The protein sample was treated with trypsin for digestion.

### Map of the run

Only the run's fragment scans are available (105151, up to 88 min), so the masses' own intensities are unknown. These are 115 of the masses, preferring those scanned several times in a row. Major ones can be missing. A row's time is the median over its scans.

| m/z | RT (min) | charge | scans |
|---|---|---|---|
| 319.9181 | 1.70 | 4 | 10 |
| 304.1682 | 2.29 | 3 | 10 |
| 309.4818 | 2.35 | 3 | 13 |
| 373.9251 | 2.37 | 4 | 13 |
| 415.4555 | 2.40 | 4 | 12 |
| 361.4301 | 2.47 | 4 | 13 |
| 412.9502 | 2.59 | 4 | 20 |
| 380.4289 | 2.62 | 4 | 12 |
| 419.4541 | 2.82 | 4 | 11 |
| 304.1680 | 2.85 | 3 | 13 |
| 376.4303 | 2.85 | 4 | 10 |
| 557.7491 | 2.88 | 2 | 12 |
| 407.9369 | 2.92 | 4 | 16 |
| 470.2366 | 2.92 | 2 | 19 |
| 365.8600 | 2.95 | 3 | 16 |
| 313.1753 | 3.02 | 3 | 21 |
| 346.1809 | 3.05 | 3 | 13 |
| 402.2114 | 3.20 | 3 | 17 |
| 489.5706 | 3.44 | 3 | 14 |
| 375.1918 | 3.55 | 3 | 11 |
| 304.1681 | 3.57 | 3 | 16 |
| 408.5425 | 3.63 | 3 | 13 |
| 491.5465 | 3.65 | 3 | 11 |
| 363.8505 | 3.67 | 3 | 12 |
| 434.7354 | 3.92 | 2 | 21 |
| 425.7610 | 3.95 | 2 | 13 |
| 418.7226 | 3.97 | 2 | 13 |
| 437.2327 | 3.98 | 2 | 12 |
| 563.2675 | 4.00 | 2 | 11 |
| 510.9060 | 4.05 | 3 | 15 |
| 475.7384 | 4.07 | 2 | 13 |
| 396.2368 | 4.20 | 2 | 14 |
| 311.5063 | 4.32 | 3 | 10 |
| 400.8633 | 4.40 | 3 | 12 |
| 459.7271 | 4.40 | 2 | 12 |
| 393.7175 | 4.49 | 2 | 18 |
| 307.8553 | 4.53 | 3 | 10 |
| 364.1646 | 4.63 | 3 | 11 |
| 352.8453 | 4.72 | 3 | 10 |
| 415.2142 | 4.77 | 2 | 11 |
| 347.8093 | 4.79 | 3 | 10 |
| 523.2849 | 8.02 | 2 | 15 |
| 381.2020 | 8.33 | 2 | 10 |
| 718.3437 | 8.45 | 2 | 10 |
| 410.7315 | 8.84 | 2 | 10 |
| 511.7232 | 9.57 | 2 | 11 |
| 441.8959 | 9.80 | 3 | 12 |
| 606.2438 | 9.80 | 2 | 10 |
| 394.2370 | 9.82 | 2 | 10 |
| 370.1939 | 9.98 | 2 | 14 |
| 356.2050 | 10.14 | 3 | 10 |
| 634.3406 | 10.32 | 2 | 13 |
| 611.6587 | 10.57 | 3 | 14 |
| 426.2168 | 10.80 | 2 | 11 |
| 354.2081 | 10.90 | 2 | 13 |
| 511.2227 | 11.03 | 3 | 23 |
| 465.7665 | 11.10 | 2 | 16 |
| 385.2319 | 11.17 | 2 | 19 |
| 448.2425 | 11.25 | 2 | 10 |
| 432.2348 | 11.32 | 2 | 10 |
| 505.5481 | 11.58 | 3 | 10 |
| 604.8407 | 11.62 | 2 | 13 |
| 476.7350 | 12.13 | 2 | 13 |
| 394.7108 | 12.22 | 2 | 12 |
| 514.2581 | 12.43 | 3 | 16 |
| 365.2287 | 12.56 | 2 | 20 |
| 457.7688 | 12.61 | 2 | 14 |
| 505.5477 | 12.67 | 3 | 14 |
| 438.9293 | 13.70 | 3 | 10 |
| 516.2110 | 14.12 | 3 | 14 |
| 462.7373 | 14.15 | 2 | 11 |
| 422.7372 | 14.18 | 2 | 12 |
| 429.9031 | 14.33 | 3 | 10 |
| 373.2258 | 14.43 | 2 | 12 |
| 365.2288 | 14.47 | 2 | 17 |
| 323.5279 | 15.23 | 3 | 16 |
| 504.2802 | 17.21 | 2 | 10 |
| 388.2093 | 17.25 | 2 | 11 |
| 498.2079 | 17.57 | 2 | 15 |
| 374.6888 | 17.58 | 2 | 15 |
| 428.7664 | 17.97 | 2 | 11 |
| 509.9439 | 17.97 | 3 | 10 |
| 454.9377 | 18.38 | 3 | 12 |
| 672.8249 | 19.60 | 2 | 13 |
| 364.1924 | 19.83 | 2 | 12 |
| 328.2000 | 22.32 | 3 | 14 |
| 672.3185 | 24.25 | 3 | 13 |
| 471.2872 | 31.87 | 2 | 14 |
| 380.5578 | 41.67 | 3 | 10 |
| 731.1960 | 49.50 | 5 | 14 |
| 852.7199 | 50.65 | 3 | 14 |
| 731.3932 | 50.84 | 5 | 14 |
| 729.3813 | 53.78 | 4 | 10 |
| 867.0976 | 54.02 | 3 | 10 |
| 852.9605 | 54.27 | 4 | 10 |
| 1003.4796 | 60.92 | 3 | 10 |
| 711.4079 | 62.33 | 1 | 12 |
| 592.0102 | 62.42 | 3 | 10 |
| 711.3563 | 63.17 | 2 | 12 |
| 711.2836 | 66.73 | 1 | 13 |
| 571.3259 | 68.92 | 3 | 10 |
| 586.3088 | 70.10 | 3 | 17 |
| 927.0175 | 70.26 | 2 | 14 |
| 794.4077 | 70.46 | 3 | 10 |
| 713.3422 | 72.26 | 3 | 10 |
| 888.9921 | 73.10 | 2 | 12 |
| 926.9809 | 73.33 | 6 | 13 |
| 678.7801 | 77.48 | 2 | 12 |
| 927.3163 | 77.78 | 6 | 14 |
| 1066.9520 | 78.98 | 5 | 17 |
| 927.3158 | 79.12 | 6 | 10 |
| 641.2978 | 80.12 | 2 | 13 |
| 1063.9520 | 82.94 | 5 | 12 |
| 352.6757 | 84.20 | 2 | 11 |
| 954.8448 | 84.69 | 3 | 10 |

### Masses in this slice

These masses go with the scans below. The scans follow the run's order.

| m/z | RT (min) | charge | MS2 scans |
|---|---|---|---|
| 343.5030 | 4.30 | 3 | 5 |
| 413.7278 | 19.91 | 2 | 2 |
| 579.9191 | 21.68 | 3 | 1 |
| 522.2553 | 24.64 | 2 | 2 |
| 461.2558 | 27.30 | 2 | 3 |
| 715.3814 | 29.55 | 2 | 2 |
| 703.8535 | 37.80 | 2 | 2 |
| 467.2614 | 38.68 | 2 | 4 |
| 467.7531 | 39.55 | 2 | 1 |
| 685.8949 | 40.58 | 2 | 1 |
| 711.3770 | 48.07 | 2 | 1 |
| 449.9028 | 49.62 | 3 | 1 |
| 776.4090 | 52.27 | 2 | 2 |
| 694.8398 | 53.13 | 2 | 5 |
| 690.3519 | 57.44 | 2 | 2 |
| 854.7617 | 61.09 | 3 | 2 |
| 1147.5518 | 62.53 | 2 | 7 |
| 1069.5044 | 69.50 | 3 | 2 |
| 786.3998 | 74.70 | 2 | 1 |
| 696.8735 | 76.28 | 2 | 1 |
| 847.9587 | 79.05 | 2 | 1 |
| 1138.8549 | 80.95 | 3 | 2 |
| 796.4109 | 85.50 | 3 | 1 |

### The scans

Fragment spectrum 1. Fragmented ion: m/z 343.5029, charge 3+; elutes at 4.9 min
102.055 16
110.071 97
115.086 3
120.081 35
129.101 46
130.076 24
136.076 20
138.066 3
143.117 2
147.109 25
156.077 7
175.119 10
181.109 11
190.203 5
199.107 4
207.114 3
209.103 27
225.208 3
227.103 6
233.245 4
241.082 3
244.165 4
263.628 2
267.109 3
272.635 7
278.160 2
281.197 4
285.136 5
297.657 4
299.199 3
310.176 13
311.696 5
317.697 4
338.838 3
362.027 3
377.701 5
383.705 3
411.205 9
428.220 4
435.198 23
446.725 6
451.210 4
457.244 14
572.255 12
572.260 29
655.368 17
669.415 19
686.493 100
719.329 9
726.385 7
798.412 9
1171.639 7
Interpretation: HAPEHFYK
Confidence: high, 98%
Marked peaks:
102.055 16 Imm-E
110.071 97 Imm-H
115.086 3 unassigned
120.081 35 Imm-F
129.101 46 y_1-18
130.076 24 unassigned
136.076 20 Imm-Y
138.066 3 unassigned
143.117 2 unassigned
147.109 25 unassigned
156.077 7 unassigned
175.119 10 unassigned
181.109 11 a_2
190.203 5 unassigned
199.107 4 internal PE-28
207.114 3 unassigned
209.103 27 b_2
225.208 3 unassigned
227.103 6 internal PE
233.245 4 unassigned
241.082 3 unassigned
244.165 4 unassigned
263.628 2 unassigned
267.109 3 internal EH
272.635 7 unassigned
278.160 2 a_3
281.197 4 unassigned
285.136 5 internal HF
297.657 4 y_4^2
299.199 3 unassigned
310.176 13 y_2
311.696 5 unassigned
317.697 4 unassigned
338.838 3 unassigned
362.027 3 unassigned
377.701 5 unassigned
383.705 3 unassigned
411.205 9 unassigned
428.220 4 unassigned
435.198 23 b_4
446.725 6 unassigned
451.210 4 unassigned
457.244 14 y_3
572.255 12 unassigned
572.260 29 b_5
655.368 17 unassigned
669.415 19 unassigned
686.493 100 unassigned
719.329 9 b_6
726.385 7 unassigned
798.412 9 unassigned
1171.639 7 unassigned

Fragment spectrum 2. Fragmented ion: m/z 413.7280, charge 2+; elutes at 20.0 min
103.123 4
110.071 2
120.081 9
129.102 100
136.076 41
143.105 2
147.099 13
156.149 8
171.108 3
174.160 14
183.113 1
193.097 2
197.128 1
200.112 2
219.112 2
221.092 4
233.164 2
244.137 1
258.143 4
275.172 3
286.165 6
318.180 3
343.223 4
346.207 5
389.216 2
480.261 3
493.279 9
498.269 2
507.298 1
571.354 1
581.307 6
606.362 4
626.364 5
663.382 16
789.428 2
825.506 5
Interpretation: YGIFAQK
Confidence: high, 99%
Marked peaks:
103.123 4 unassigned
110.071 2 unassigned
120.081 9 Imm-F
129.102 100 y_1-18
136.076 41 Imm-Y
143.105 2 unassigned
147.099 13 unassigned
156.149 8 unassigned
171.108 3 unassigned
174.160 14 unassigned
183.113 1 unassigned
193.097 2 a_2
197.128 1 unassigned
200.112 2 unassigned
219.112 2 unassigned
221.092 4 b_2
233.164 2 unassigned
244.137 1 unassigned
258.143 4 y_2-17
275.172 3 y_2
286.165 6 unassigned
318.180 3 internal GIF
343.223 4 unassigned
346.207 5 y_3
389.216 2 internal GIFA
480.261 3 unassigned
493.279 9 y_4
498.269 2 unassigned
507.298 1 unassigned
571.354 1 unassigned
581.307 6 unassigned
606.362 4 y_5
626.364 5 unassigned
663.382 16 y_6
789.428 2 unassigned
825.506 5 unassigned

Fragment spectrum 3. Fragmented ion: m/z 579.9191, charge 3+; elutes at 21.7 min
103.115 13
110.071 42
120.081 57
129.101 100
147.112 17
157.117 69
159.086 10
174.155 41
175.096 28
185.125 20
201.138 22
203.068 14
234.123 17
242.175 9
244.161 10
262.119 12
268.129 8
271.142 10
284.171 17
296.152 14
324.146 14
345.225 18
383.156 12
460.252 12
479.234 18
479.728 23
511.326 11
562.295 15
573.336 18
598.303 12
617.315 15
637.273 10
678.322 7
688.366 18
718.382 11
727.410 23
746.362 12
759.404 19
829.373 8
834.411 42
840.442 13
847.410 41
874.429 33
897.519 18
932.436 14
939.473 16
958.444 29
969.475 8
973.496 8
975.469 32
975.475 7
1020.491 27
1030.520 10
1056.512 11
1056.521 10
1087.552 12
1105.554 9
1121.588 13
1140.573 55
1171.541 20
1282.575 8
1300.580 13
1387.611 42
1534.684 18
Interpretation: SDFSEDSENKEFFR picked at isotope +1
Confidence: high, 99%
Marked peaks:
103.115 13 unassigned
110.071 42 unassigned
120.081 57 Imm-F
129.101 100 unassigned
147.112 17 unassigned
157.117 69 unassigned
159.086 10 unassigned
174.155 41 unassigned
175.096 28 unassigned
185.125 20 unassigned
201.138 22 unassigned
203.068 14 b_2
234.123 17 unassigned
242.175 9 unassigned
244.161 10 unassigned
262.119 12 unassigned
268.129 8 unassigned
271.142 10 unassigned
284.171 17 unassigned
296.152 14 unassigned
324.146 14 unassigned
345.225 18 unassigned
383.156 12 unassigned
460.252 12 unassigned
479.234 18 unassigned
479.728 23 unassigned
511.326 11 unassigned
562.295 15 unassigned
573.336 18 unassigned
598.303 12 y_4
617.315 15 unassigned
637.273 10 unassigned
678.322 7 unassigned
688.366 18 unassigned
718.382 11 unassigned
727.410 23 unassigned
746.362 12 unassigned
759.404 19 unassigned
829.373 8 unassigned
834.411 42 unassigned
840.442 13 y_6
847.410 41 unassigned
874.429 33 unassigned
897.519 18 unassigned
932.436 14 unassigned
939.473 16 unassigned
958.444 29 unassigned
969.475 8 y_7
973.496 8 unassigned
975.469 32 unassigned
975.475 7 unassigned
1020.491 27 unassigned
1030.520 10 unassigned
1056.512 11 y_8
1056.521 10 unassigned
1087.552 12 unassigned
1105.554 9 unassigned
1121.588 13 unassigned
1140.573 55 unassigned
1171.541 20 y_9
1282.575 8 y_10-18
1300.580 13 y_10
1387.611 42 y_11
1534.684 18 y_12

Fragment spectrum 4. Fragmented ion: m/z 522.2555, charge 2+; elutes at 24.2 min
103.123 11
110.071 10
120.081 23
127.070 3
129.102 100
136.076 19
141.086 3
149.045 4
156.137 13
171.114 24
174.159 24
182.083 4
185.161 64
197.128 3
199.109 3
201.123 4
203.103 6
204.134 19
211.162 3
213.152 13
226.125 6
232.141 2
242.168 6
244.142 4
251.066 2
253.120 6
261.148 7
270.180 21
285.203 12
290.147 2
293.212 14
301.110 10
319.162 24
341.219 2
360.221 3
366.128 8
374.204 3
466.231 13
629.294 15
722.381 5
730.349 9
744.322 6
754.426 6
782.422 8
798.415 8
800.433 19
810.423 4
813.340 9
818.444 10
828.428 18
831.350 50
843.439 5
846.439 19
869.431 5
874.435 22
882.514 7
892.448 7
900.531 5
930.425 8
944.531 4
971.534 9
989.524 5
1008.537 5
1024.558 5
Interpretation: LVSDYFN[Deamidated]GK
Confidence: high, 99%
Marked peaks:
103.123 11 unassigned
110.071 10 unassigned
120.081 23 Imm-F
127.070 3 unassigned
129.102 100 y_1-18
136.076 19 Imm-Y
141.086 3 unassigned
149.045 4 unassigned
156.137 13 unassigned
171.114 24 unassigned
174.159 24 unassigned
182.083 4 unassigned
185.161 64 unassigned
197.128 3 unassigned
199.109 3 unassigned
201.123 4 unassigned
203.103 6 unassigned
204.134 19 y_2
211.162 3 unassigned
213.152 13 unassigned
226.125 6 unassigned
232.141 2 unassigned
242.168 6 unassigned
244.142 4 unassigned
251.066 2 unassigned
253.120 6 unassigned
261.148 7 unassigned
270.180 21 unassigned
285.203 12 unassigned
290.147 2 unassigned
293.212 14 unassigned
301.110 10 unassigned
319.162 24 y_3
341.219 2 unassigned
360.221 3 unassigned
366.128 8 internal SDY
374.204 3 unassigned
466.231 13 y_4
629.294 15 y_5
722.381 5 unassigned
730.349 9 unassigned
744.322 6 y_6
754.426 6 unassigned
782.422 8 unassigned
798.415 8 unassigned
800.433 19 unassigned
810.423 4 unassigned
813.340 9 y_7-18
818.444 10 unassigned
828.428 18 unassigned
831.350 50 y_7
843.439 5 unassigned
846.439 19 unassigned
869.431 5 unassigned
874.435 22 unassigned
882.514 7 unassigned
892.448 7 unassigned
900.531 5 unassigned
930.425 8 y_8
944.531 4 unassigned
971.534 9 unassigned
989.524 5 unassigned
1008.537 5 unassigned
1024.558 5 unassigned

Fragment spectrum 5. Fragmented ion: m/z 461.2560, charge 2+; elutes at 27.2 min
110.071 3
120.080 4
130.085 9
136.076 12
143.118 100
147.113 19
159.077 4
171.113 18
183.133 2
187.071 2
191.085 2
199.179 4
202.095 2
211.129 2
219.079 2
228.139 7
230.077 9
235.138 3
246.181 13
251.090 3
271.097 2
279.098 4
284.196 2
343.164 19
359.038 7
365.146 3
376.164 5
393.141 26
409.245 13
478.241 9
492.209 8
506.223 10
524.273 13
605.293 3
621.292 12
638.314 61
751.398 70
Interpretation: GLINDYVK
Confidence: high, 99%
Marked peaks:
110.071 3 unassigned
120.080 4 unassigned
130.085 9 y_1-17
136.076 12 Imm-Y
143.118 100 a_2
147.113 19 y_1
159.077 4 unassigned
171.113 18 b_2
183.133 2 unassigned
187.071 2 unassigned
191.085 2 unassigned
199.179 4 unassigned
202.095 2 unassigned
211.129 2 unassigned
219.079 2 unassigned
228.139 7 unassigned
230.077 9 internal ND
235.138 3 unassigned
246.181 13 y_2
251.090 3 unassigned
271.097 2 unassigned
279.098 4 internal DY
284.196 2 b_3
343.164 19 unassigned
359.038 7 unassigned
365.146 3 unassigned
376.164 5 unassigned
393.141 26 internal NDY
409.245 13 y_3
478.241 9 unassigned
492.209 8 internal NDYV
506.223 10 internal INDY
524.273 13 y_4
605.293 3 unassigned
621.292 12 y_5-17
638.314 61 y_5
751.398 70 y_6

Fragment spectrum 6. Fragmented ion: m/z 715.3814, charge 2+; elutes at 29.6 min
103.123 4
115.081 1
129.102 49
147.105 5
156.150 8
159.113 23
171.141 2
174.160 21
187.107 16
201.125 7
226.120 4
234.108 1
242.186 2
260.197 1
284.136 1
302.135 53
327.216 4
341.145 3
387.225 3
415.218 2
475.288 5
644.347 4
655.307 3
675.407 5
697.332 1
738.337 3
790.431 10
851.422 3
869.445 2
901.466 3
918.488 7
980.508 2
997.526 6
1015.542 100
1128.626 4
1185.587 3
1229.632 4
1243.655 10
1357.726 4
Interpretation: SVDLPQDTVNTLK
Confidence: high, 99%
Marked peaks:
103.123 4 unassigned
115.081 1 unassigned
129.102 49 y_1-18
147.105 5 unassigned
156.150 8 unassigned
159.113 23 a_2
171.141 2 unassigned
174.160 21 unassigned
187.107 16 b_2
201.125 7 internal TV
226.120 4 internal PQ
234.108 1 unassigned
242.186 2 y_2-18
260.197 1 y_2
284.136 1 unassigned
302.135 53 b_3
327.216 4 unassigned
341.145 3 internal PQD
387.225 3 a_4
415.218 2 b_4
475.288 5 y_4
644.347 4 unassigned
655.307 3 internal PQDTVN
675.407 5 y_6
697.332 1 unassigned
738.337 3 b_7-17
790.431 10 y_7
851.422 3 unassigned
869.445 2 unassigned
901.466 3 y_8-17
918.488 7 y_8
980.508 2 unassigned
997.526 6 y_9-18
1015.542 100 y_9
1128.626 4 y_10
1185.587 3 unassigned
1229.632 4 unassigned
1243.655 10 y_11
1357.726 4 unassigned

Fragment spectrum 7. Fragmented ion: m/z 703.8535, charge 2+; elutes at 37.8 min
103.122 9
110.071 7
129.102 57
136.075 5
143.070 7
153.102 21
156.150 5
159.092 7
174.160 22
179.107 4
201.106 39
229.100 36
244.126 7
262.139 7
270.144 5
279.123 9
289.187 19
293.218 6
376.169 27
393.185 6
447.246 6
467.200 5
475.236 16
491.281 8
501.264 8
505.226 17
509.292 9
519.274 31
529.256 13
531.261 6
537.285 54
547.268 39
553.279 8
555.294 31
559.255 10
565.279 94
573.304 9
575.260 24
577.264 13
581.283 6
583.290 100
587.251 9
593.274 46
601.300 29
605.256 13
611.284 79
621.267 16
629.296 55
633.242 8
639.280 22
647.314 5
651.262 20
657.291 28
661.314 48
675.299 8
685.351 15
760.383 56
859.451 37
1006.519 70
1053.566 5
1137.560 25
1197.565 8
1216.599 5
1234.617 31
Interpretation: TAPMFVVGVNEDK
Confidence: high, 99%
Marked peaks:
103.122 9 unassigned
110.071 7 unassigned
129.102 57 y_1-18
136.075 5 unassigned
143.070 7 unassigned
153.102 21 unassigned
156.150 5 unassigned
159.092 7 unassigned
174.160 22 unassigned
179.107 4 unassigned
201.106 39 unassigned
229.100 36 unassigned
244.126 7 y_2-18
262.139 7 y_2
270.144 5 b_3
279.123 9 unassigned
289.187 19 unassigned
293.218 6 unassigned
376.169 27 internal PMF
393.185 6 unassigned
447.246 6 unassigned
467.200 5 unassigned
475.236 16 internal PMFV
491.281 8 unassigned
501.264 8 unassigned
505.226 17 y_4
509.292 9 unassigned
519.274 31 unassigned
529.256 13 unassigned
531.261 6 unassigned
537.285 54 unassigned
547.268 39 unassigned
553.279 8 unassigned
555.294 31 unassigned
559.255 10 unassigned
565.279 94 unassigned
573.304 9 unassigned
575.260 24 unassigned
577.264 13 unassigned
581.283 6 unassigned
583.290 100 unassigned
587.251 9 unassigned
593.274 46 unassigned
601.300 29 unassigned
605.256 13 unassigned
611.284 79 unassigned
621.267 16 unassigned
629.296 55 unassigned
633.242 8 unassigned
639.280 22 unassigned
647.314 5 unassigned
651.262 20 unassigned
657.291 28 unassigned
661.314 48 y_6
675.299 8 unassigned
685.351 15 unassigned
760.383 56 y_7
859.451 37 y_8
1006.519 70 y_9
1053.566 5 unassigned
1137.560 25 y_10
1197.565 8 unassigned
1216.599 5 y_11-18
1234.617 31 y_11

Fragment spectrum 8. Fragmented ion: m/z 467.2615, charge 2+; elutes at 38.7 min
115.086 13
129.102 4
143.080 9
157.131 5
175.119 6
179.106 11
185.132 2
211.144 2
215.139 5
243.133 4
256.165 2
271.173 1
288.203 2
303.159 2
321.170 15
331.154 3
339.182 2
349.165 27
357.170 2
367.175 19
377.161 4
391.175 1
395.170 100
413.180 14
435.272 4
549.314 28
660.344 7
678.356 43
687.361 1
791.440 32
Interpretation: AALENFLR
Confidence: high, 99%
Marked peaks:
115.086 13 a_2
129.102 4 unassigned
143.080 9 b_2
157.131 5 unassigned
175.119 6 y_1
179.106 11 unassigned
185.132 2 unassigned
211.144 2 unassigned
215.139 5 unassigned
243.133 4 unassigned
256.165 2 b_3
271.173 1 y_2-17
288.203 2 y_2
303.159 2 unassigned
321.170 15 unassigned
331.154 3 unassigned
339.182 2 unassigned
349.165 27 unassigned
357.170 2 unassigned
367.175 19 unassigned
377.161 4 unassigned
391.175 1 unassigned
395.170 100 unassigned
413.180 14 unassigned
435.272 4 y_3
549.314 28 y_4
660.344 7 y_5-18
678.356 43 y_5
687.361 1 unassigned
791.440 32 y_6

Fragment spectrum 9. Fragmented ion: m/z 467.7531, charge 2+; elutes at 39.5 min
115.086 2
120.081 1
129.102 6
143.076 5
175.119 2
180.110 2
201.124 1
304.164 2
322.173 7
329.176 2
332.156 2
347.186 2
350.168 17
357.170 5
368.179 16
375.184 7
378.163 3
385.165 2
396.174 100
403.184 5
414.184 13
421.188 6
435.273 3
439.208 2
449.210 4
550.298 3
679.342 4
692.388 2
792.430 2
Relative to scan 8, the neutral mass is about 0.98 Da heavier. The peaks in common include that scan's y_1 and y_3. Shifted by that mass: that scan's y_4 to 550.298, y_5 to 679.342, y_6 to 792.430.
Interpretation: AALEN[Deamidated]FLR
Confidence: fairly high, 90%
Marked peaks:
115.086 2 a_2
120.081 1 Imm-F
129.102 6 unassigned
143.076 5 unassigned
175.119 2 y_1
180.110 2 unassigned
201.124 1 unassigned
304.164 2 unassigned
322.173 7 unassigned
329.176 2 unassigned
332.156 2 unassigned
347.186 2 unassigned
350.168 17 unassigned
357.170 5 unassigned
368.179 16 unassigned
375.184 7 unassigned
378.163 3 unassigned
385.165 2 unassigned
396.174 100 unassigned
403.184 5 unassigned
414.184 13 unassigned
421.188 6 unassigned
435.273 3 y_3
439.208 2 unassigned
449.210 4 unassigned
550.298 3 y_4
679.342 4 y_5
692.388 2 unassigned
792.430 2 y_6

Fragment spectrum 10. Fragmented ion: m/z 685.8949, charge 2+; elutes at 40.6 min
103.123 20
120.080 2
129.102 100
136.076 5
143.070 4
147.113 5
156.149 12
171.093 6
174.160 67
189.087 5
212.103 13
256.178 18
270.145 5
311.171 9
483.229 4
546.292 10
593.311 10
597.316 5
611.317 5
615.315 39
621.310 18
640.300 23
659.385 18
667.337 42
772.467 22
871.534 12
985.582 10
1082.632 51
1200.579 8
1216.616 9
Interpretation: STVPNVIINGISR picked at isotope +1
Confidence: high, 99%
Marked peaks:
103.123 20 unassigned
120.080 2 unassigned
129.102 100 unassigned
136.076 5 unassigned
143.070 4 unassigned
147.113 5 unassigned
156.149 12 unassigned
171.093 6 unassigned
174.160 67 unassigned
189.087 5 b_2
212.103 13 unassigned
256.178 18 unassigned
270.145 5 b_3-18
311.171 9 internal VPN
483.229 4 unassigned
546.292 10 unassigned
593.311 10 unassigned
597.316 5 unassigned
611.317 5 unassigned
615.315 39 unassigned
621.310 18 unassigned
640.300 23 unassigned
659.385 18 y_6
667.337 42 unassigned
772.467 22 y_7
871.534 12 y_8
985.582 10 y_9
1082.632 51 y_10
1200.579 8 unassigned
1216.616 9 unassigned

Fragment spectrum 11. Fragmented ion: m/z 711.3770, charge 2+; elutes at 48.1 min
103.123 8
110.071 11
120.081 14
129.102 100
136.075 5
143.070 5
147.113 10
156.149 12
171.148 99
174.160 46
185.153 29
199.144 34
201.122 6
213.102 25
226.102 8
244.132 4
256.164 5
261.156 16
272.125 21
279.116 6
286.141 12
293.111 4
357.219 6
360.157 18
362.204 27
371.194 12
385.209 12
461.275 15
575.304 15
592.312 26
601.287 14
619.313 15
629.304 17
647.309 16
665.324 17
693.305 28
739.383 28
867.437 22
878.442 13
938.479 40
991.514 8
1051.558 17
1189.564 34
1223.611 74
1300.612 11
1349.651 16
Interpretation: VVGDLAQFMVTNK
Confidence: high, 99%
Marked peaks:
103.123 8 unassigned
110.071 11 unassigned
120.081 14 Imm-F
129.102 100 y_1-18
136.075 5 unassigned
143.070 5 unassigned
147.113 10 y_1
156.149 12 unassigned
171.148 99 a_2
174.160 46 unassigned
185.153 29 unassigned
199.144 34 b_2
201.122 6 internal VT
213.102 25 unassigned
226.102 8 unassigned
244.132 4 y_2-17
256.164 5 b_3
261.156 16 y_2
272.125 21 internal VGD
279.116 6 internal FM
286.141 12 internal GDL
293.111 4 unassigned
357.219 6 unassigned
360.157 18 unassigned
362.204 27 y_3
371.194 12 b_4
385.209 12 internal VGDL
461.275 15 y_4
575.304 15 unassigned
592.312 26 y_5
601.287 14 unassigned
619.313 15 unassigned
629.304 17 unassigned
647.309 16 unassigned
665.324 17 unassigned
693.305 28 unassigned
739.383 28 y_6
867.437 22 y_7
878.442 13 unassigned
938.479 40 y_8
991.514 8 unassigned
1051.558 17 y_9
1189.564 34 unassigned
1223.611 74 y_11
1300.612 11 unassigned
1349.651 16 unassigned

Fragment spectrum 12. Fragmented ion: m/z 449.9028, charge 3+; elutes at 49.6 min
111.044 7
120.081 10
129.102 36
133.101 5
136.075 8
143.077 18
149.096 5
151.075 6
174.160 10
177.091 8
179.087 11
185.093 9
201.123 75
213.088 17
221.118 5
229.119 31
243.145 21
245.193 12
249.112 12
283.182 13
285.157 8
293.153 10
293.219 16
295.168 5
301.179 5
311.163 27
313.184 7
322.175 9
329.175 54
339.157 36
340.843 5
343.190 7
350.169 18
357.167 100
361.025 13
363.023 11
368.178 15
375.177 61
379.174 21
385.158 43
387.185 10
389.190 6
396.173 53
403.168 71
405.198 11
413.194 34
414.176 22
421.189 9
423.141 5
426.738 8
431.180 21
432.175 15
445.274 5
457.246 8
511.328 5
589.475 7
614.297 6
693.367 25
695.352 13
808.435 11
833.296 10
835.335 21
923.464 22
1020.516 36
Interpretation: DLVPDLTHFYK
Confidence: fairly high, 95%
Marked peaks:
111.044 7 unassigned
120.081 10 Imm-F
129.102 36 y_1-18
133.101 5 unassigned
136.075 8 Imm-Y
143.077 18 unassigned
149.096 5 unassigned
151.075 6 unassigned
174.160 10 unassigned
177.091 8 unassigned
179.087 11 unassigned
185.093 9 unassigned
201.123 75 a_2
213.088 17 unassigned
221.118 5 unassigned
229.119 31 b_2
243.145 21 unassigned
245.193 12 unassigned
249.112 12 unassigned
283.182 13 unassigned
285.157 8 unassigned
293.153 10 y_2-17
293.219 16 unassigned
295.168 5 unassigned
301.179 5 unassigned
311.163 27 unassigned
313.184 7 unassigned
322.175 9 unassigned
329.175 54 unassigned
339.157 36 unassigned
340.843 5 y_8^3
343.190 7 unassigned
350.169 18 unassigned
357.167 100 unassigned
361.025 13 unassigned
363.023 11 unassigned
368.178 15 unassigned
375.177 61 unassigned
379.174 21 unassigned
385.158 43 unassigned
387.185 10 unassigned
389.190 6 unassigned
396.173 53 unassigned
403.168 71 unassigned
405.198 11 unassigned
413.194 34 unassigned
414.176 22 unassigned
421.189 9 unassigned
423.141 5 unassigned
426.738 8 unassigned
431.180 21 unassigned
432.175 15 unassigned
445.274 5 unassigned
457.246 8 y_3
511.328 5 unassigned
589.475 7 unassigned
614.297 6 unassigned
693.367 25 unassigned
695.352 13 y_5
808.435 11 y_6
833.296 10 unassigned
835.335 21 unassigned
923.464 22 y_7
1020.516 36 y_8

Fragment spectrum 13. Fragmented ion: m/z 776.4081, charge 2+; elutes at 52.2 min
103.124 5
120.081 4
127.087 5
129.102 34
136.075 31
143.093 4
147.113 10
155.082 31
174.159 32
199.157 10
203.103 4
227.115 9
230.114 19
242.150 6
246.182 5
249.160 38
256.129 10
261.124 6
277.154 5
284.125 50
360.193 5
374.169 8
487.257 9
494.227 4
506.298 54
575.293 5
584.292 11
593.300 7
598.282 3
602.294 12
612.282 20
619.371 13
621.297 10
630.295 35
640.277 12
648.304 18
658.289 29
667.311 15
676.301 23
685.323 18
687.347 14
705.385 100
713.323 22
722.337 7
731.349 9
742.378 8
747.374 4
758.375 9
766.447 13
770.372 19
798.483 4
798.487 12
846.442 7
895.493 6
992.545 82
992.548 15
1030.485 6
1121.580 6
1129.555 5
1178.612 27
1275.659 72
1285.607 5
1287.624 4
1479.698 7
Interpretation: YIPGEPEFLPYVK
Confidence: high, 99%
Marked peaks:
103.124 5 unassigned
120.081 4 Imm-F
127.087 5 unassigned
129.102 34 y_1-18
136.075 31 Imm-Y
143.093 4 unassigned
147.113 10 y_1
155.082 31 unassigned
174.159 32 unassigned
199.157 10 unassigned
203.103 4 unassigned
227.115 9 unassigned
230.114 19 unassigned
242.150 6 unassigned
246.182 5 y_2
249.160 38 a_2
256.129 10 unassigned
261.124 6 unassigned
277.154 5 b_2
284.125 50 internal PGE
360.193 5 internal PYV
374.169 8 internal PEF
487.257 9 internal PEFL
494.227 4 unassigned
506.298 54 y_4
575.293 5 unassigned
584.292 11 unassigned
593.300 7 unassigned
598.282 3 unassigned
602.294 12 unassigned
612.282 20 unassigned
619.371 13 y_5
621.297 10 unassigned
630.295 35 unassigned
640.277 12 unassigned
648.304 18 unassigned
658.289 29 unassigned
667.311 15 unassigned
676.301 23 unassigned
685.323 18 unassigned
687.347 14 unassigned
705.385 100 unassigned
713.323 22 unassigned
722.337 7 unassigned
731.349 9 unassigned
742.378 8 unassigned
747.374 4 internal PEFLPY
758.375 9 unassigned
766.447 13 y_6
770.372 19 unassigned
798.483 4 unassigned
798.487 12 unassigned
846.442 7 unassigned
895.493 6 y_7
992.545 82 y_8
992.548 15 unassigned
1030.485 6 unassigned
1121.580 6 y_9
1129.555 5 unassigned
1178.612 27 y_10
1275.659 72 y_11
1285.607 5 unassigned
1287.624 4 unassigned
1479.698 7 unassigned

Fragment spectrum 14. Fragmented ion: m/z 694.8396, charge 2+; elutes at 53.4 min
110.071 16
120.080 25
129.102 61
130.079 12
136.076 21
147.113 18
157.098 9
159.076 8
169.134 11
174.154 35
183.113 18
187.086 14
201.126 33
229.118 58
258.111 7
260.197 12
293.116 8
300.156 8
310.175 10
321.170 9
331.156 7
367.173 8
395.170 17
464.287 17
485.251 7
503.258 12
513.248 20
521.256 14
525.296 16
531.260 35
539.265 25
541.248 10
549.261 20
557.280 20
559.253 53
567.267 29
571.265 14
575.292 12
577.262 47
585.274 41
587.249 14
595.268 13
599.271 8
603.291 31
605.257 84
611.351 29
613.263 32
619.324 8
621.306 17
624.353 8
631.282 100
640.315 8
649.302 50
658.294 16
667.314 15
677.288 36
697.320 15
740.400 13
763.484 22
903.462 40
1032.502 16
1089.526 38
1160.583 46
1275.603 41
Interpretation: IDAGEYEFGFLK
Confidence: high, 99%
Marked peaks:
110.071 16 unassigned
120.080 25 Imm-F
129.102 61 y_1-18
130.079 12 unassigned
136.076 21 Imm-Y
147.113 18 y_1
157.098 9 unassigned
159.076 8 unassigned
169.134 11 unassigned
174.154 35 unassigned
183.113 18 unassigned
187.086 14 unassigned
201.126 33 a_2
229.118 58 b_2
258.111 7 internal AGE
260.197 12 y_2
293.116 8 unassigned
300.156 8 b_3
310.175 10 unassigned
321.170 9 unassigned
331.156 7 unassigned
367.173 8 unassigned
395.170 17 unassigned
464.287 17 y_4
485.251 7 unassigned
503.258 12 unassigned
513.248 20 unassigned
521.256 14 unassigned
525.296 16 unassigned
531.260 35 unassigned
539.265 25 unassigned
541.248 10 unassigned
549.261 20 unassigned
557.280 20 unassigned
559.253 53 unassigned
567.267 29 unassigned
571.265 14 unassigned
575.292 12 unassigned
577.262 47 unassigned
585.274 41 unassigned
587.249 14 unassigned
595.268 13 unassigned
599.271 8 unassigned
603.291 31 unassigned
605.257 84 unassigned
611.351 29 y_5
613.263 32 unassigned
619.324 8 unassigned
621.306 17 unassigned
624.353 8 unassigned
631.282 100 unassigned
640.315 8 unassigned
649.302 50 unassigned
658.294 16 unassigned
667.314 15 unassigned
677.288 36 unassigned
697.320 15 unassigned
740.400 13 y_6
763.484 22 unassigned
903.462 40 y_7
1032.502 16 y_8
1089.526 38 y_9
1160.583 46 unassigned
1275.603 41 y_11

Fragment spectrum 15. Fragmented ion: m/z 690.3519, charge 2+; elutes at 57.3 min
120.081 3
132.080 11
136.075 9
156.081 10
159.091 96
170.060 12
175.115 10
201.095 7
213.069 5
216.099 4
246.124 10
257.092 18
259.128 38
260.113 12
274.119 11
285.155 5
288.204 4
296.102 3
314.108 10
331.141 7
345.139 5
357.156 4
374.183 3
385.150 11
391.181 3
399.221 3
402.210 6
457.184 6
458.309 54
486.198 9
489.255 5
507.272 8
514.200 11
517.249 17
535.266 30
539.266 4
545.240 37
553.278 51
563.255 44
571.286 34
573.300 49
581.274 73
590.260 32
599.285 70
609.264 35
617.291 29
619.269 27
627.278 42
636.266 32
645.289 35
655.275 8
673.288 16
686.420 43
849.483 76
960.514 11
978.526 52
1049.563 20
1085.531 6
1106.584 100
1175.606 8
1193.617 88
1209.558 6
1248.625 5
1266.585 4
Interpretation: WSGAEYIDGLLR
Confidence: high, 99%
Marked peaks:
120.081 3 unassigned
132.080 11 unassigned
136.075 9 Imm-Y
156.081 10 unassigned
159.091 96 Imm-W
170.060 12 unassigned
175.115 10 unassigned
201.095 7 unassigned
213.069 5 unassigned
216.099 4 internal SGA
246.124 10 a_2
257.092 18 unassigned
259.128 38 unassigned
260.113 12 unassigned
274.119 11 b_2
285.155 5 unassigned
288.204 4 y_2
296.102 3 unassigned
314.108 10 unassigned
331.141 7 b_3
345.139 5 internal SGAE
357.156 4 unassigned
374.183 3 unassigned
385.150 11 unassigned
391.181 3 unassigned
399.221 3 internal IDGL
402.210 6 unassigned
457.184 6 unassigned
458.309 54 y_4
486.198 9 unassigned
489.255 5 unassigned
507.272 8 unassigned
514.200 11 unassigned
517.249 17 unassigned
535.266 30 unassigned
539.266 4 unassigned
545.240 37 unassigned
553.278 51 unassigned
563.255 44 unassigned
571.286 34 unassigned
573.300 49 unassigned
581.274 73 unassigned
590.260 32 unassigned
599.285 70 unassigned
609.264 35 unassigned
617.291 29 unassigned
619.269 27 unassigned
627.278 42 unassigned
636.266 32 unassigned
645.289 35 unassigned
655.275 8 unassigned
673.288 16 unassigned
686.420 43 y_6
849.483 76 y_7
960.514 11 y_8-18
978.526 52 y_8
1049.563 20 y_9
1085.531 6 unassigned
1106.584 100 y_10
1175.606 8 y_11-18
1193.617 88 y_11
1209.558 6 unassigned
1248.625 5 unassigned
1266.585 4 unassigned

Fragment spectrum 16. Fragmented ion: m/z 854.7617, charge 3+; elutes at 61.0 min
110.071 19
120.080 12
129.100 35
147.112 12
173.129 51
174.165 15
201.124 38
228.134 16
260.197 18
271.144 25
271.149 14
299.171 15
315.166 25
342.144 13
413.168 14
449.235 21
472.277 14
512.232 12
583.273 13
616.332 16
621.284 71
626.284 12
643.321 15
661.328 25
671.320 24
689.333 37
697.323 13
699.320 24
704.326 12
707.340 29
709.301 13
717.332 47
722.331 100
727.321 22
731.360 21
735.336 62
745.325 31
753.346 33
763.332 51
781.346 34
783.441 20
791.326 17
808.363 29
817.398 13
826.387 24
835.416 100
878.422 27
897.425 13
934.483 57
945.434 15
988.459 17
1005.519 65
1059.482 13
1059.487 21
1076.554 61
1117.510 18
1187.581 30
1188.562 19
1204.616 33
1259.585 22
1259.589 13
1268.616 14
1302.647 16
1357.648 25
Interpretation: SINPDEAVAYGAAVQAAVLTGDQSSK
Confidence: high, 99%
Marked peaks:
110.071 19 unassigned
120.080 12 unassigned
129.100 35 unassigned
147.112 12 y_1
173.129 51 a_2
174.165 15 unassigned
201.124 38 b_2
228.134 16 internal IN
260.197 18 unassigned
271.144 25 unassigned
271.149 14 unassigned
299.171 15 internal AVQ
315.166 25 b_3
342.144 13 unassigned
413.168 14 internal PDEA
449.235 21 y_4
472.277 14 unassigned
512.232 12 internal PDEAV
583.273 13 internal PDEAVA
616.332 16 unassigned
621.284 71 y_6
626.284 12 unassigned
643.321 15 unassigned
661.328 25 unassigned
671.320 24 unassigned
689.333 37 unassigned
697.323 13 unassigned
699.320 24 unassigned
704.326 12 y_7-18
707.340 29 unassigned
709.301 13 unassigned
717.332 47 unassigned
722.331 100 y_7
727.321 22 b_7
731.360 21 unassigned
735.336 62 unassigned
745.325 31 unassigned
753.346 33 unassigned
763.332 51 unassigned
781.346 34 unassigned
783.441 20 unassigned
791.326 17 unassigned
808.363 29 unassigned
817.398 13 y_8-18
826.387 24 b_8
835.416 100 y_8
878.422 27 unassigned
897.425 13 b_9
934.483 57 y_9
945.434 15 unassigned
988.459 17 unassigned
1005.519 65 y_10
1059.482 13 unassigned
1059.487 21 unassigned
1076.554 61 y_11
1117.510 18 b_11
1187.581 30 y_12-17
1188.562 19 b_12
1204.616 33 y_12
1259.585 22 unassigned
1259.589 13 b_13
1268.616 14 unassigned
1302.647 16 unassigned
1357.648 25 unassigned

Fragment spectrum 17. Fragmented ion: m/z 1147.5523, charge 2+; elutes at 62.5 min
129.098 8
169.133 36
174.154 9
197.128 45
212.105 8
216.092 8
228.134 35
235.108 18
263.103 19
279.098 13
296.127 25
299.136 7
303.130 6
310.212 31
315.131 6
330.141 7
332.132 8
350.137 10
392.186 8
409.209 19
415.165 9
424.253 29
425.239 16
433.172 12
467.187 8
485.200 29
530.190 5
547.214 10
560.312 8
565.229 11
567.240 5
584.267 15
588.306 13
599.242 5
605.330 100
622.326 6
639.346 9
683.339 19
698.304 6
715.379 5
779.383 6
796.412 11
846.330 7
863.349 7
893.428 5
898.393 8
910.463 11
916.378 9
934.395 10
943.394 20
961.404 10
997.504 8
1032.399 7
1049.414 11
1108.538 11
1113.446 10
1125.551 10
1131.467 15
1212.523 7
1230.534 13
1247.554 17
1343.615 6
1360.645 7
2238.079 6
Interpretation: DFSTNPNSADVVLNSQPVLNY
Confidence: high, 99%
Marked peaks:
129.098 8 unassigned
169.133 36 internal PV-28
174.154 9 unassigned
197.128 45 internal PV
212.105 8 internal NP
216.092 8 unassigned
228.134 35 internal LN
235.108 18 a_2
263.103 19 b_2
279.098 13 y_2-17
296.127 25 y_2
299.136 7 internal PNS
303.130 6 internal STN
310.212 31 internal PVL
315.131 6 unassigned
330.141 7 internal NSQ
332.132 8 unassigned
350.137 10 b_3
392.186 8 y_3-17
409.209 19 y_3
415.165 9 unassigned
424.253 29 internal PVLN
425.239 16 unassigned
433.172 12 b_4-18
467.187 8 unassigned
485.200 29 internal PNSAD
530.190 5 unassigned
547.214 10 b_5-18
560.312 8 unassigned
565.229 11 b_5
567.240 5 unassigned
584.267 15 internal PNSADV
588.306 13 y_5-17
599.242 5 unassigned
605.330 100 y_5
622.326 6 unassigned
639.346 9 unassigned
683.339 19 unassigned
698.304 6 unassigned
715.379 5 unassigned
779.383 6 unassigned
796.412 11 unassigned
846.330 7 b_8-17
863.349 7 b_8
893.428 5 unassigned
898.393 8 unassigned
910.463 11 unassigned
916.378 9 b_9-18
934.395 10 b_9
943.394 20 unassigned
961.404 10 unassigned
997.504 8 unassigned
1032.399 7 b_10-17
1049.414 11 b_10
1108.538 11 unassigned
1113.446 10 unassigned
1125.551 10 unassigned
1131.467 15 b_11-17
1212.523 7 unassigned
1230.534 13 b_12-17
1247.554 17 b_12
1343.615 6 b_13-17
1360.645 7 b_13
2238.079 6 unassigned

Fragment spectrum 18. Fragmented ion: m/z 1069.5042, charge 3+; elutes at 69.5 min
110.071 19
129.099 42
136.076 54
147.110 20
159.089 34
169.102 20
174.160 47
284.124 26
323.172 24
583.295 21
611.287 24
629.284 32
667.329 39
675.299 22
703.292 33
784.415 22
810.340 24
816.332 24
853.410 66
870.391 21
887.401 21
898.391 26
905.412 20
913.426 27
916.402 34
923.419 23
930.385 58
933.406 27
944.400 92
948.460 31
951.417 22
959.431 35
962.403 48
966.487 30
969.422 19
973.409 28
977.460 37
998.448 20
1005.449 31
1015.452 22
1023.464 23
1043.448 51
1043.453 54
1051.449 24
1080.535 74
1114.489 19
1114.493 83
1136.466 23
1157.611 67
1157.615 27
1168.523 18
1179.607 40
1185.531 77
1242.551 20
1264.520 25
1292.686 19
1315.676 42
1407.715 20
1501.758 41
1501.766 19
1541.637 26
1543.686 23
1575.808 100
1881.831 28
Interpretation: HSGGQYGENLAAGTNSSPADLVNLWYDEIK
Confidence: high, 99%
Marked peaks:
110.071 19 Imm-H
129.099 42 unassigned
136.076 54 Imm-Y
147.110 20 y_1
159.089 34 Imm-W
169.102 20 unassigned
174.160 47 unassigned
284.124 26 internal PAD
323.172 24 unassigned
583.295 21 unassigned
611.287 24 unassigned
629.284 32 unassigned
667.329 39 y_5
675.299 22 unassigned
703.292 33 unassigned
784.415 22 unassigned
810.340 24 unassigned
816.332 24 b_8
853.410 66 y_6
870.391 21 unassigned
887.401 21 unassigned
898.391 26 unassigned
905.412 20 unassigned
913.426 27 unassigned
916.402 34 unassigned
923.419 23 unassigned
930.385 58 unassigned
933.406 27 unassigned
944.400 92 unassigned
948.460 31 unassigned
951.417 22 unassigned
959.431 35 unassigned
962.403 48 unassigned
966.487 30 y_7
969.422 19 unassigned
973.409 28 unassigned
977.460 37 unassigned
998.448 20 unassigned
1005.449 31 b_21-18^2
1015.452 22 unassigned
1023.464 23 unassigned
1043.448 51 unassigned
1043.453 54 b_10
1051.449 24 unassigned
1080.535 74 y_8
1114.489 19 unassigned
1114.493 83 b_11
1136.466 23 unassigned
1157.611 67 unassigned
1157.615 27 unassigned
1168.523 18 unassigned
1179.607 40 y_9
1185.531 77 b_12
1242.551 20 b_13
1264.520 25 unassigned
1292.686 19 y_10
1315.676 42 unassigned
1407.715 20 y_11
1501.758 41 unassigned
1501.766 19 unassigned
1541.637 26 unassigned
1543.686 23 unassigned
1575.808 100 y_13
1881.831 28 unassigned

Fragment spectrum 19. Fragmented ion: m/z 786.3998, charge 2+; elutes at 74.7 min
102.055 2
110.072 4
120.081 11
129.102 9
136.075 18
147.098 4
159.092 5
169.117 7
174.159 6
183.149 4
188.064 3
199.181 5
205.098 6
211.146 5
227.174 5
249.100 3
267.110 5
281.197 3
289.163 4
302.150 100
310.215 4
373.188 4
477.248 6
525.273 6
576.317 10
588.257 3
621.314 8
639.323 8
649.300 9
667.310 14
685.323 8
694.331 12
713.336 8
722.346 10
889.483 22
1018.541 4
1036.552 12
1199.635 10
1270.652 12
Interpretation: EHPLVLAEFYAPW
Confidence: high, 99%
Marked peaks:
102.055 2 a_1
110.072 4 Imm-H
120.081 11 Imm-F
129.102 9 unassigned
136.075 18 Imm-Y
147.098 4 unassigned
159.092 5 Imm-W
169.117 7 unassigned
174.159 6 unassigned
183.149 4 internal PL-28
188.064 3 unassigned
199.181 5 unassigned
205.098 6 y_1
211.146 5 internal PL
227.174 5 unassigned
249.100 3 b_2-18
267.110 5 b_2
281.197 3 unassigned
289.163 4 unassigned
302.150 100 y_2
310.215 4 internal PLV
373.188 4 y_3
477.248 6 b_4
525.273 6 unassigned
576.317 10 b_5
588.257 3 unassigned
621.314 8 unassigned
639.323 8 unassigned
649.300 9 unassigned
667.310 14 unassigned
685.323 8 unassigned
694.331 12 unassigned
713.336 8 unassigned
722.346 10 unassigned
889.483 22 b_8
1018.541 4 b_9-18
1036.552 12 b_9
1199.635 10 unassigned
1270.652 12 b_11

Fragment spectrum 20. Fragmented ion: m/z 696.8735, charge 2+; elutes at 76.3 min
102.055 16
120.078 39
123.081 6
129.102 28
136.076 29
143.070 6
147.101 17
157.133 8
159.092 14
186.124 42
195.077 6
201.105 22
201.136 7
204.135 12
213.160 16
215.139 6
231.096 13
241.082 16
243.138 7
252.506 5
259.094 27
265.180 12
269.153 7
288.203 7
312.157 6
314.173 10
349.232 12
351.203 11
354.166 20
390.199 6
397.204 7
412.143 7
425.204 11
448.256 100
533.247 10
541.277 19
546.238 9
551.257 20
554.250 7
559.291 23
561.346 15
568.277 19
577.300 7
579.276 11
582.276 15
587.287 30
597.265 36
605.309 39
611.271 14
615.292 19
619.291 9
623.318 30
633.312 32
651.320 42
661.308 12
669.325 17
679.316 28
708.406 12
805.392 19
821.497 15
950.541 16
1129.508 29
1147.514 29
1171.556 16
Interpretation: EEIAELFLPFGK
Confidence: low, 50%
Runners-up: EELAELFLPFGK [low, 50%]
Marked peaks (top candidate):
102.055 16 a_1
120.078 39 Imm-F
123.081 6 unassigned
129.102 28 y_1-18
136.076 29 unassigned
143.070 6 unassigned
147.101 17 unassigned
157.133 8 unassigned
159.092 14 unassigned
186.124 42 y_2-18
195.077 6 unassigned
201.105 22 unassigned
201.136 7 unassigned
204.135 12 y_2
213.160 16 unassigned
215.139 6 unassigned
231.096 13 a_2
241.082 16 b_2-18
243.138 7 unassigned
252.506 5 unassigned
259.094 27 b_2
265.180 12 unassigned
269.153 7 unassigned
288.203 7 unassigned
312.157 6 unassigned
314.173 10 internal EIA
349.232 12 unassigned
351.203 11 y_3
354.166 20 b_3-18
390.199 6 unassigned
397.204 7 unassigned
412.143 7 unassigned
425.204 11 b_4-18
448.256 100 y_4
533.247 10 unassigned
541.277 19 unassigned
546.238 9 unassigned
551.257 20 unassigned
554.250 7 b_5-18
559.291 23 unassigned
561.346 15 y_5
568.277 19 unassigned
577.300 7 unassigned
579.276 11 unassigned
582.276 15 unassigned
587.287 30 unassigned
597.265 36 unassigned
605.309 39 unassigned
611.271 14 unassigned
615.292 19 unassigned
619.291 9 unassigned
623.318 30 unassigned
633.312 32 unassigned
651.320 42 unassigned
661.308 12 unassigned
669.325 17 unassigned
679.316 28 unassigned
708.406 12 y_6
805.392 19 unassigned
821.497 15 y_7
950.541 16 y_8
1129.508 29 unassigned
1147.514 29 unassigned
1171.556 16 unassigned

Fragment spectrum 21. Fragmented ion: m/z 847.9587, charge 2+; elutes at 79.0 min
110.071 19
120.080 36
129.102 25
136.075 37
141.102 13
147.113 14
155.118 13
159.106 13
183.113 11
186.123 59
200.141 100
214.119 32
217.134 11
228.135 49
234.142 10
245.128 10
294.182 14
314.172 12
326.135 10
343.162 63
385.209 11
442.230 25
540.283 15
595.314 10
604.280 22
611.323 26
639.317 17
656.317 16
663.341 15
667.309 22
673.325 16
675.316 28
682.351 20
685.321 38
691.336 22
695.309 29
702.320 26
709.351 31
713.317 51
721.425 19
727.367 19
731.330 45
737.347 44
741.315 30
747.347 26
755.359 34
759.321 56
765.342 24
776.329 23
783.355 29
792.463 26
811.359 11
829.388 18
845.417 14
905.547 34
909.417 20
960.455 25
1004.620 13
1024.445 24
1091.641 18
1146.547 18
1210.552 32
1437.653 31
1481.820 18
Interpretation: NVFDQSVLAFNLLSK
Confidence: high, 99%
Marked peaks:
110.071 19 unassigned
120.080 36 Imm-F
129.102 25 y_1-18
136.075 37 unassigned
141.102 13 unassigned
147.113 14 y_1
155.118 13 unassigned
159.106 13 unassigned
183.113 11 unassigned
186.123 59 a_2
200.141 100 unassigned
214.119 32 b_2
217.134 11 unassigned
228.135 49 unassigned
234.142 10 y_2
245.128 10 unassigned
294.182 14 unassigned
314.172 12 unassigned
326.135 10 unassigned
343.162 63 unassigned
385.209 11 unassigned
442.230 25 unassigned
540.283 15 unassigned
595.314 10 unassigned
604.280 22 b_5
611.323 26 unassigned
639.317 17 unassigned
656.317 16 unassigned
663.341 15 unassigned
667.309 22 unassigned
673.325 16 unassigned
675.316 28 unassigned
682.351 20 unassigned
685.321 38 unassigned
691.336 22 unassigned
695.309 29 unassigned
702.320 26 unassigned
709.351 31 unassigned
713.317 51 unassigned
721.425 19 y_6
727.367 19 unassigned
731.330 45 unassigned
737.347 44 unassigned
741.315 30 unassigned
747.347 26 unassigned
755.359 34 unassigned
759.321 56 unassigned
765.342 24 unassigned
776.329 23 unassigned
783.355 29 unassigned
792.463 26 y_7
811.359 11 unassigned
829.388 18 unassigned
845.417 14 unassigned
905.547 34 y_8
909.417 20 unassigned
960.455 25 unassigned
1004.620 13 y_9
1024.445 24 unassigned
1091.641 18 y_10
1146.547 18 unassigned
1210.552 32 unassigned
1437.653 31 unassigned
1481.820 18 y_13

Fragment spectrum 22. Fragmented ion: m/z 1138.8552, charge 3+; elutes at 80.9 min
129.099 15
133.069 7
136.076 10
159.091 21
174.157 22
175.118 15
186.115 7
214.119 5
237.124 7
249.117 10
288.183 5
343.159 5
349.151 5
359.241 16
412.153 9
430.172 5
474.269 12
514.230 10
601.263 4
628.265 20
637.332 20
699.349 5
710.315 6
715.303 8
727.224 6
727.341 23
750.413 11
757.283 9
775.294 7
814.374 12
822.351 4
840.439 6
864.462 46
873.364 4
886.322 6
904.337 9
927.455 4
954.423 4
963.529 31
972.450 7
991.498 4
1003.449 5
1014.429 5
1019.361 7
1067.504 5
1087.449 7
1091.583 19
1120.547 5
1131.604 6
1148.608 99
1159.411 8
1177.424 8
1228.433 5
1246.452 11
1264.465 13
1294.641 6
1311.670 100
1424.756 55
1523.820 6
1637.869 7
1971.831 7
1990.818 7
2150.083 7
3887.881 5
Interpretation: TYM[Oxidation]TDFEDSASPTWENVIYGQVNLYDAIR
Confidence: high, 99%
Marked peaks:
129.099 15 unassigned
133.069 7 unassigned
136.076 10 Imm-Y
159.091 21 Imm-W
174.157 22 unassigned
175.118 15 y_1
186.115 7 unassigned
214.119 5 internal NV
237.124 7 a_2
249.117 10 unassigned
288.183 5 unassigned
343.159 5 internal ENV
349.151 5 internal YGQ
359.241 16 y_3
412.153 9 b_3
430.172 5 internal WEN
474.269 12 y_4
514.230 10 internal PTWE
601.263 4 unassigned
628.265 20 unassigned
637.332 20 y_5
699.349 5 unassigned
710.315 6 unassigned
715.303 8 unassigned
727.224 6 unassigned
727.341 23 internal PTWENV
750.413 11 y_6
757.283 9 b_6-18
775.294 7 b_6
814.374 12 unassigned
822.351 4 unassigned
840.439 6 unassigned
864.462 46 y_7
873.364 4 unassigned
886.322 6 b_7-18
904.337 9 b_7
927.455 4 unassigned
954.423 4 unassigned
963.529 31 y_8
972.450 7 unassigned
991.498 4 unassigned
1003.449 5 unassigned
1014.429 5 unassigned
1019.361 7 b_8
1067.504 5 unassigned
1087.449 7 unassigned
1091.583 19 y_9
1120.547 5 unassigned
1131.604 6 unassigned
1148.608 99 y_10
1159.411 8 b_10-18
1177.424 8 b_10
1228.433 5 unassigned
1246.452 11 b_11-18
1264.465 13 b_11
1294.641 6 y_11-17
1311.670 100 y_11
1424.756 55 y_12
1523.820 6 y_13
1637.869 7 y_14
1971.831 7 unassigned
1990.818 7 b_17
2150.083 7 unassigned
3887.881 5 unassigned

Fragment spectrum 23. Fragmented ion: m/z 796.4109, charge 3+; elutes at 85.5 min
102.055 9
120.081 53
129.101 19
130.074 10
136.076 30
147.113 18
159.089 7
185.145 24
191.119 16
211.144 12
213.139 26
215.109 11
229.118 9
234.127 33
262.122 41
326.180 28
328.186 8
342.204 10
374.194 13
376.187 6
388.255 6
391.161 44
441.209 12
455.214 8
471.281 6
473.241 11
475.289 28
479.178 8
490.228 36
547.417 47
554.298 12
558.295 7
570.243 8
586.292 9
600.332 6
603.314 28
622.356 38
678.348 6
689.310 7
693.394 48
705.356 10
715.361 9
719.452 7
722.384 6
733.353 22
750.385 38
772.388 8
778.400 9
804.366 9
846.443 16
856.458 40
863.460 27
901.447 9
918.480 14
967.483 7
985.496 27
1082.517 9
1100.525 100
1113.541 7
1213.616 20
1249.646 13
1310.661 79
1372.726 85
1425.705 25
Interpretation: NFEVLFLVDPIDEYAFSQLK
Confidence: high, 99%
Marked peaks:
102.055 9 Imm-E
120.081 53 Imm-F
129.101 19 y_1-18
130.074 10 unassigned
136.076 30 Imm-Y
147.113 18 y_1
159.089 7 unassigned
185.145 24 unassigned
191.119 16 unassigned
211.144 12 internal PI
213.139 26 unassigned
215.109 11 unassigned
229.118 9 internal EV
234.127 33 a_2
262.122 41 b_2
326.180 28 unassigned
328.186 8 internal LVD
342.204 10 internal EVL
374.194 13 unassigned
376.187 6 internal FEV
388.255 6 y_3
391.161 44 b_3
441.209 12 unassigned
455.214 8 internal PIDE
471.281 6 unassigned
473.241 11 unassigned
475.289 28 y_4
479.178 8 internal DEYA
490.228 36 b_4
547.417 47 unassigned
554.298 12 unassigned
558.295 7 unassigned
570.243 8 unassigned
586.292 9 b_5-17
600.332 6 unassigned
603.314 28 b_5
622.356 38 y_5
678.348 6 unassigned
689.310 7 internal PIDEYA
693.394 48 y_6
705.356 10 unassigned
715.361 9 unassigned
719.452 7 unassigned
722.384 6 a_6
733.353 22 b_6-17
750.385 38 b_6
772.388 8 unassigned
778.400 9 unassigned
804.366 9 unassigned
846.443 16 b_7-17
856.458 40 y_7
863.460 27 b_7
901.447 9 unassigned
918.480 14 unassigned
967.483 7 y_8-18
985.496 27 y_8
1082.517 9 y_9-18
1100.525 100 y_9
1113.541 7 unassigned
1213.616 20 y_10
1249.646 13 unassigned
1310.661 79 y_11
1372.726 85 unassigned
1425.705 25 y_12

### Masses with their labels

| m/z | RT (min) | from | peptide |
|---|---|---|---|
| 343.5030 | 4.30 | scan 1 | HAPEHFYK |
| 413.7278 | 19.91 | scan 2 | YGIFAQK |
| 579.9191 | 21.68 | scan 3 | SDFSEDSENKEFFR picked at isotope +1 |
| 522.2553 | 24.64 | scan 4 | LVSDYFN[Deamidated]GK |
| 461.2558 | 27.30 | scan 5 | GLINDYVK |
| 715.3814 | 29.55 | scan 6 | SVDLPQDTVNTLK |
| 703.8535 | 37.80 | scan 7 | TAPMFVVGVNEDK |
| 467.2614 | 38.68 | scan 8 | AALENFLR |
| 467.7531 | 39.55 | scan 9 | AALEN[Deamidated]FLR |
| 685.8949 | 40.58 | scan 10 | STVPNVIINGISR picked at isotope +1 |
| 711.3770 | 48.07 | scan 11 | VVGDLAQFMVTNK |
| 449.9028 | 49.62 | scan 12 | DLVPDLTHFYK |
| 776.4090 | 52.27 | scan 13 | YIPGEPEFLPYVK |
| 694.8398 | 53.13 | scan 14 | IDAGEYEFGFLK |
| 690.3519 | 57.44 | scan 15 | WSGAEYIDGLLR |
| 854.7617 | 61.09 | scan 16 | SINPDEAVAYGAAVQAAVLTGDQSSK |
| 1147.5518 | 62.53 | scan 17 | DFSTNPNSADVVLNSQPVLNY |
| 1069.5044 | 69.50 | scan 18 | HSGGQYGENLAAGTNSSPADLVNLWYDEIK |
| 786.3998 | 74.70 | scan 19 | EHPLVLAEFYAPW |
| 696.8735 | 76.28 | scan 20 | EEIAELFLPFGK (I or L uncertain) |
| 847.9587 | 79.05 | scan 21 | NVFDQSVLAFNLLSK |
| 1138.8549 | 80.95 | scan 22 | TYM[Oxidation]TDFEDSASPTWENVIYGQVNLYDAIR |
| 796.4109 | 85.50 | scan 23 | NFEVLFLVDPIDEYAFSQLK |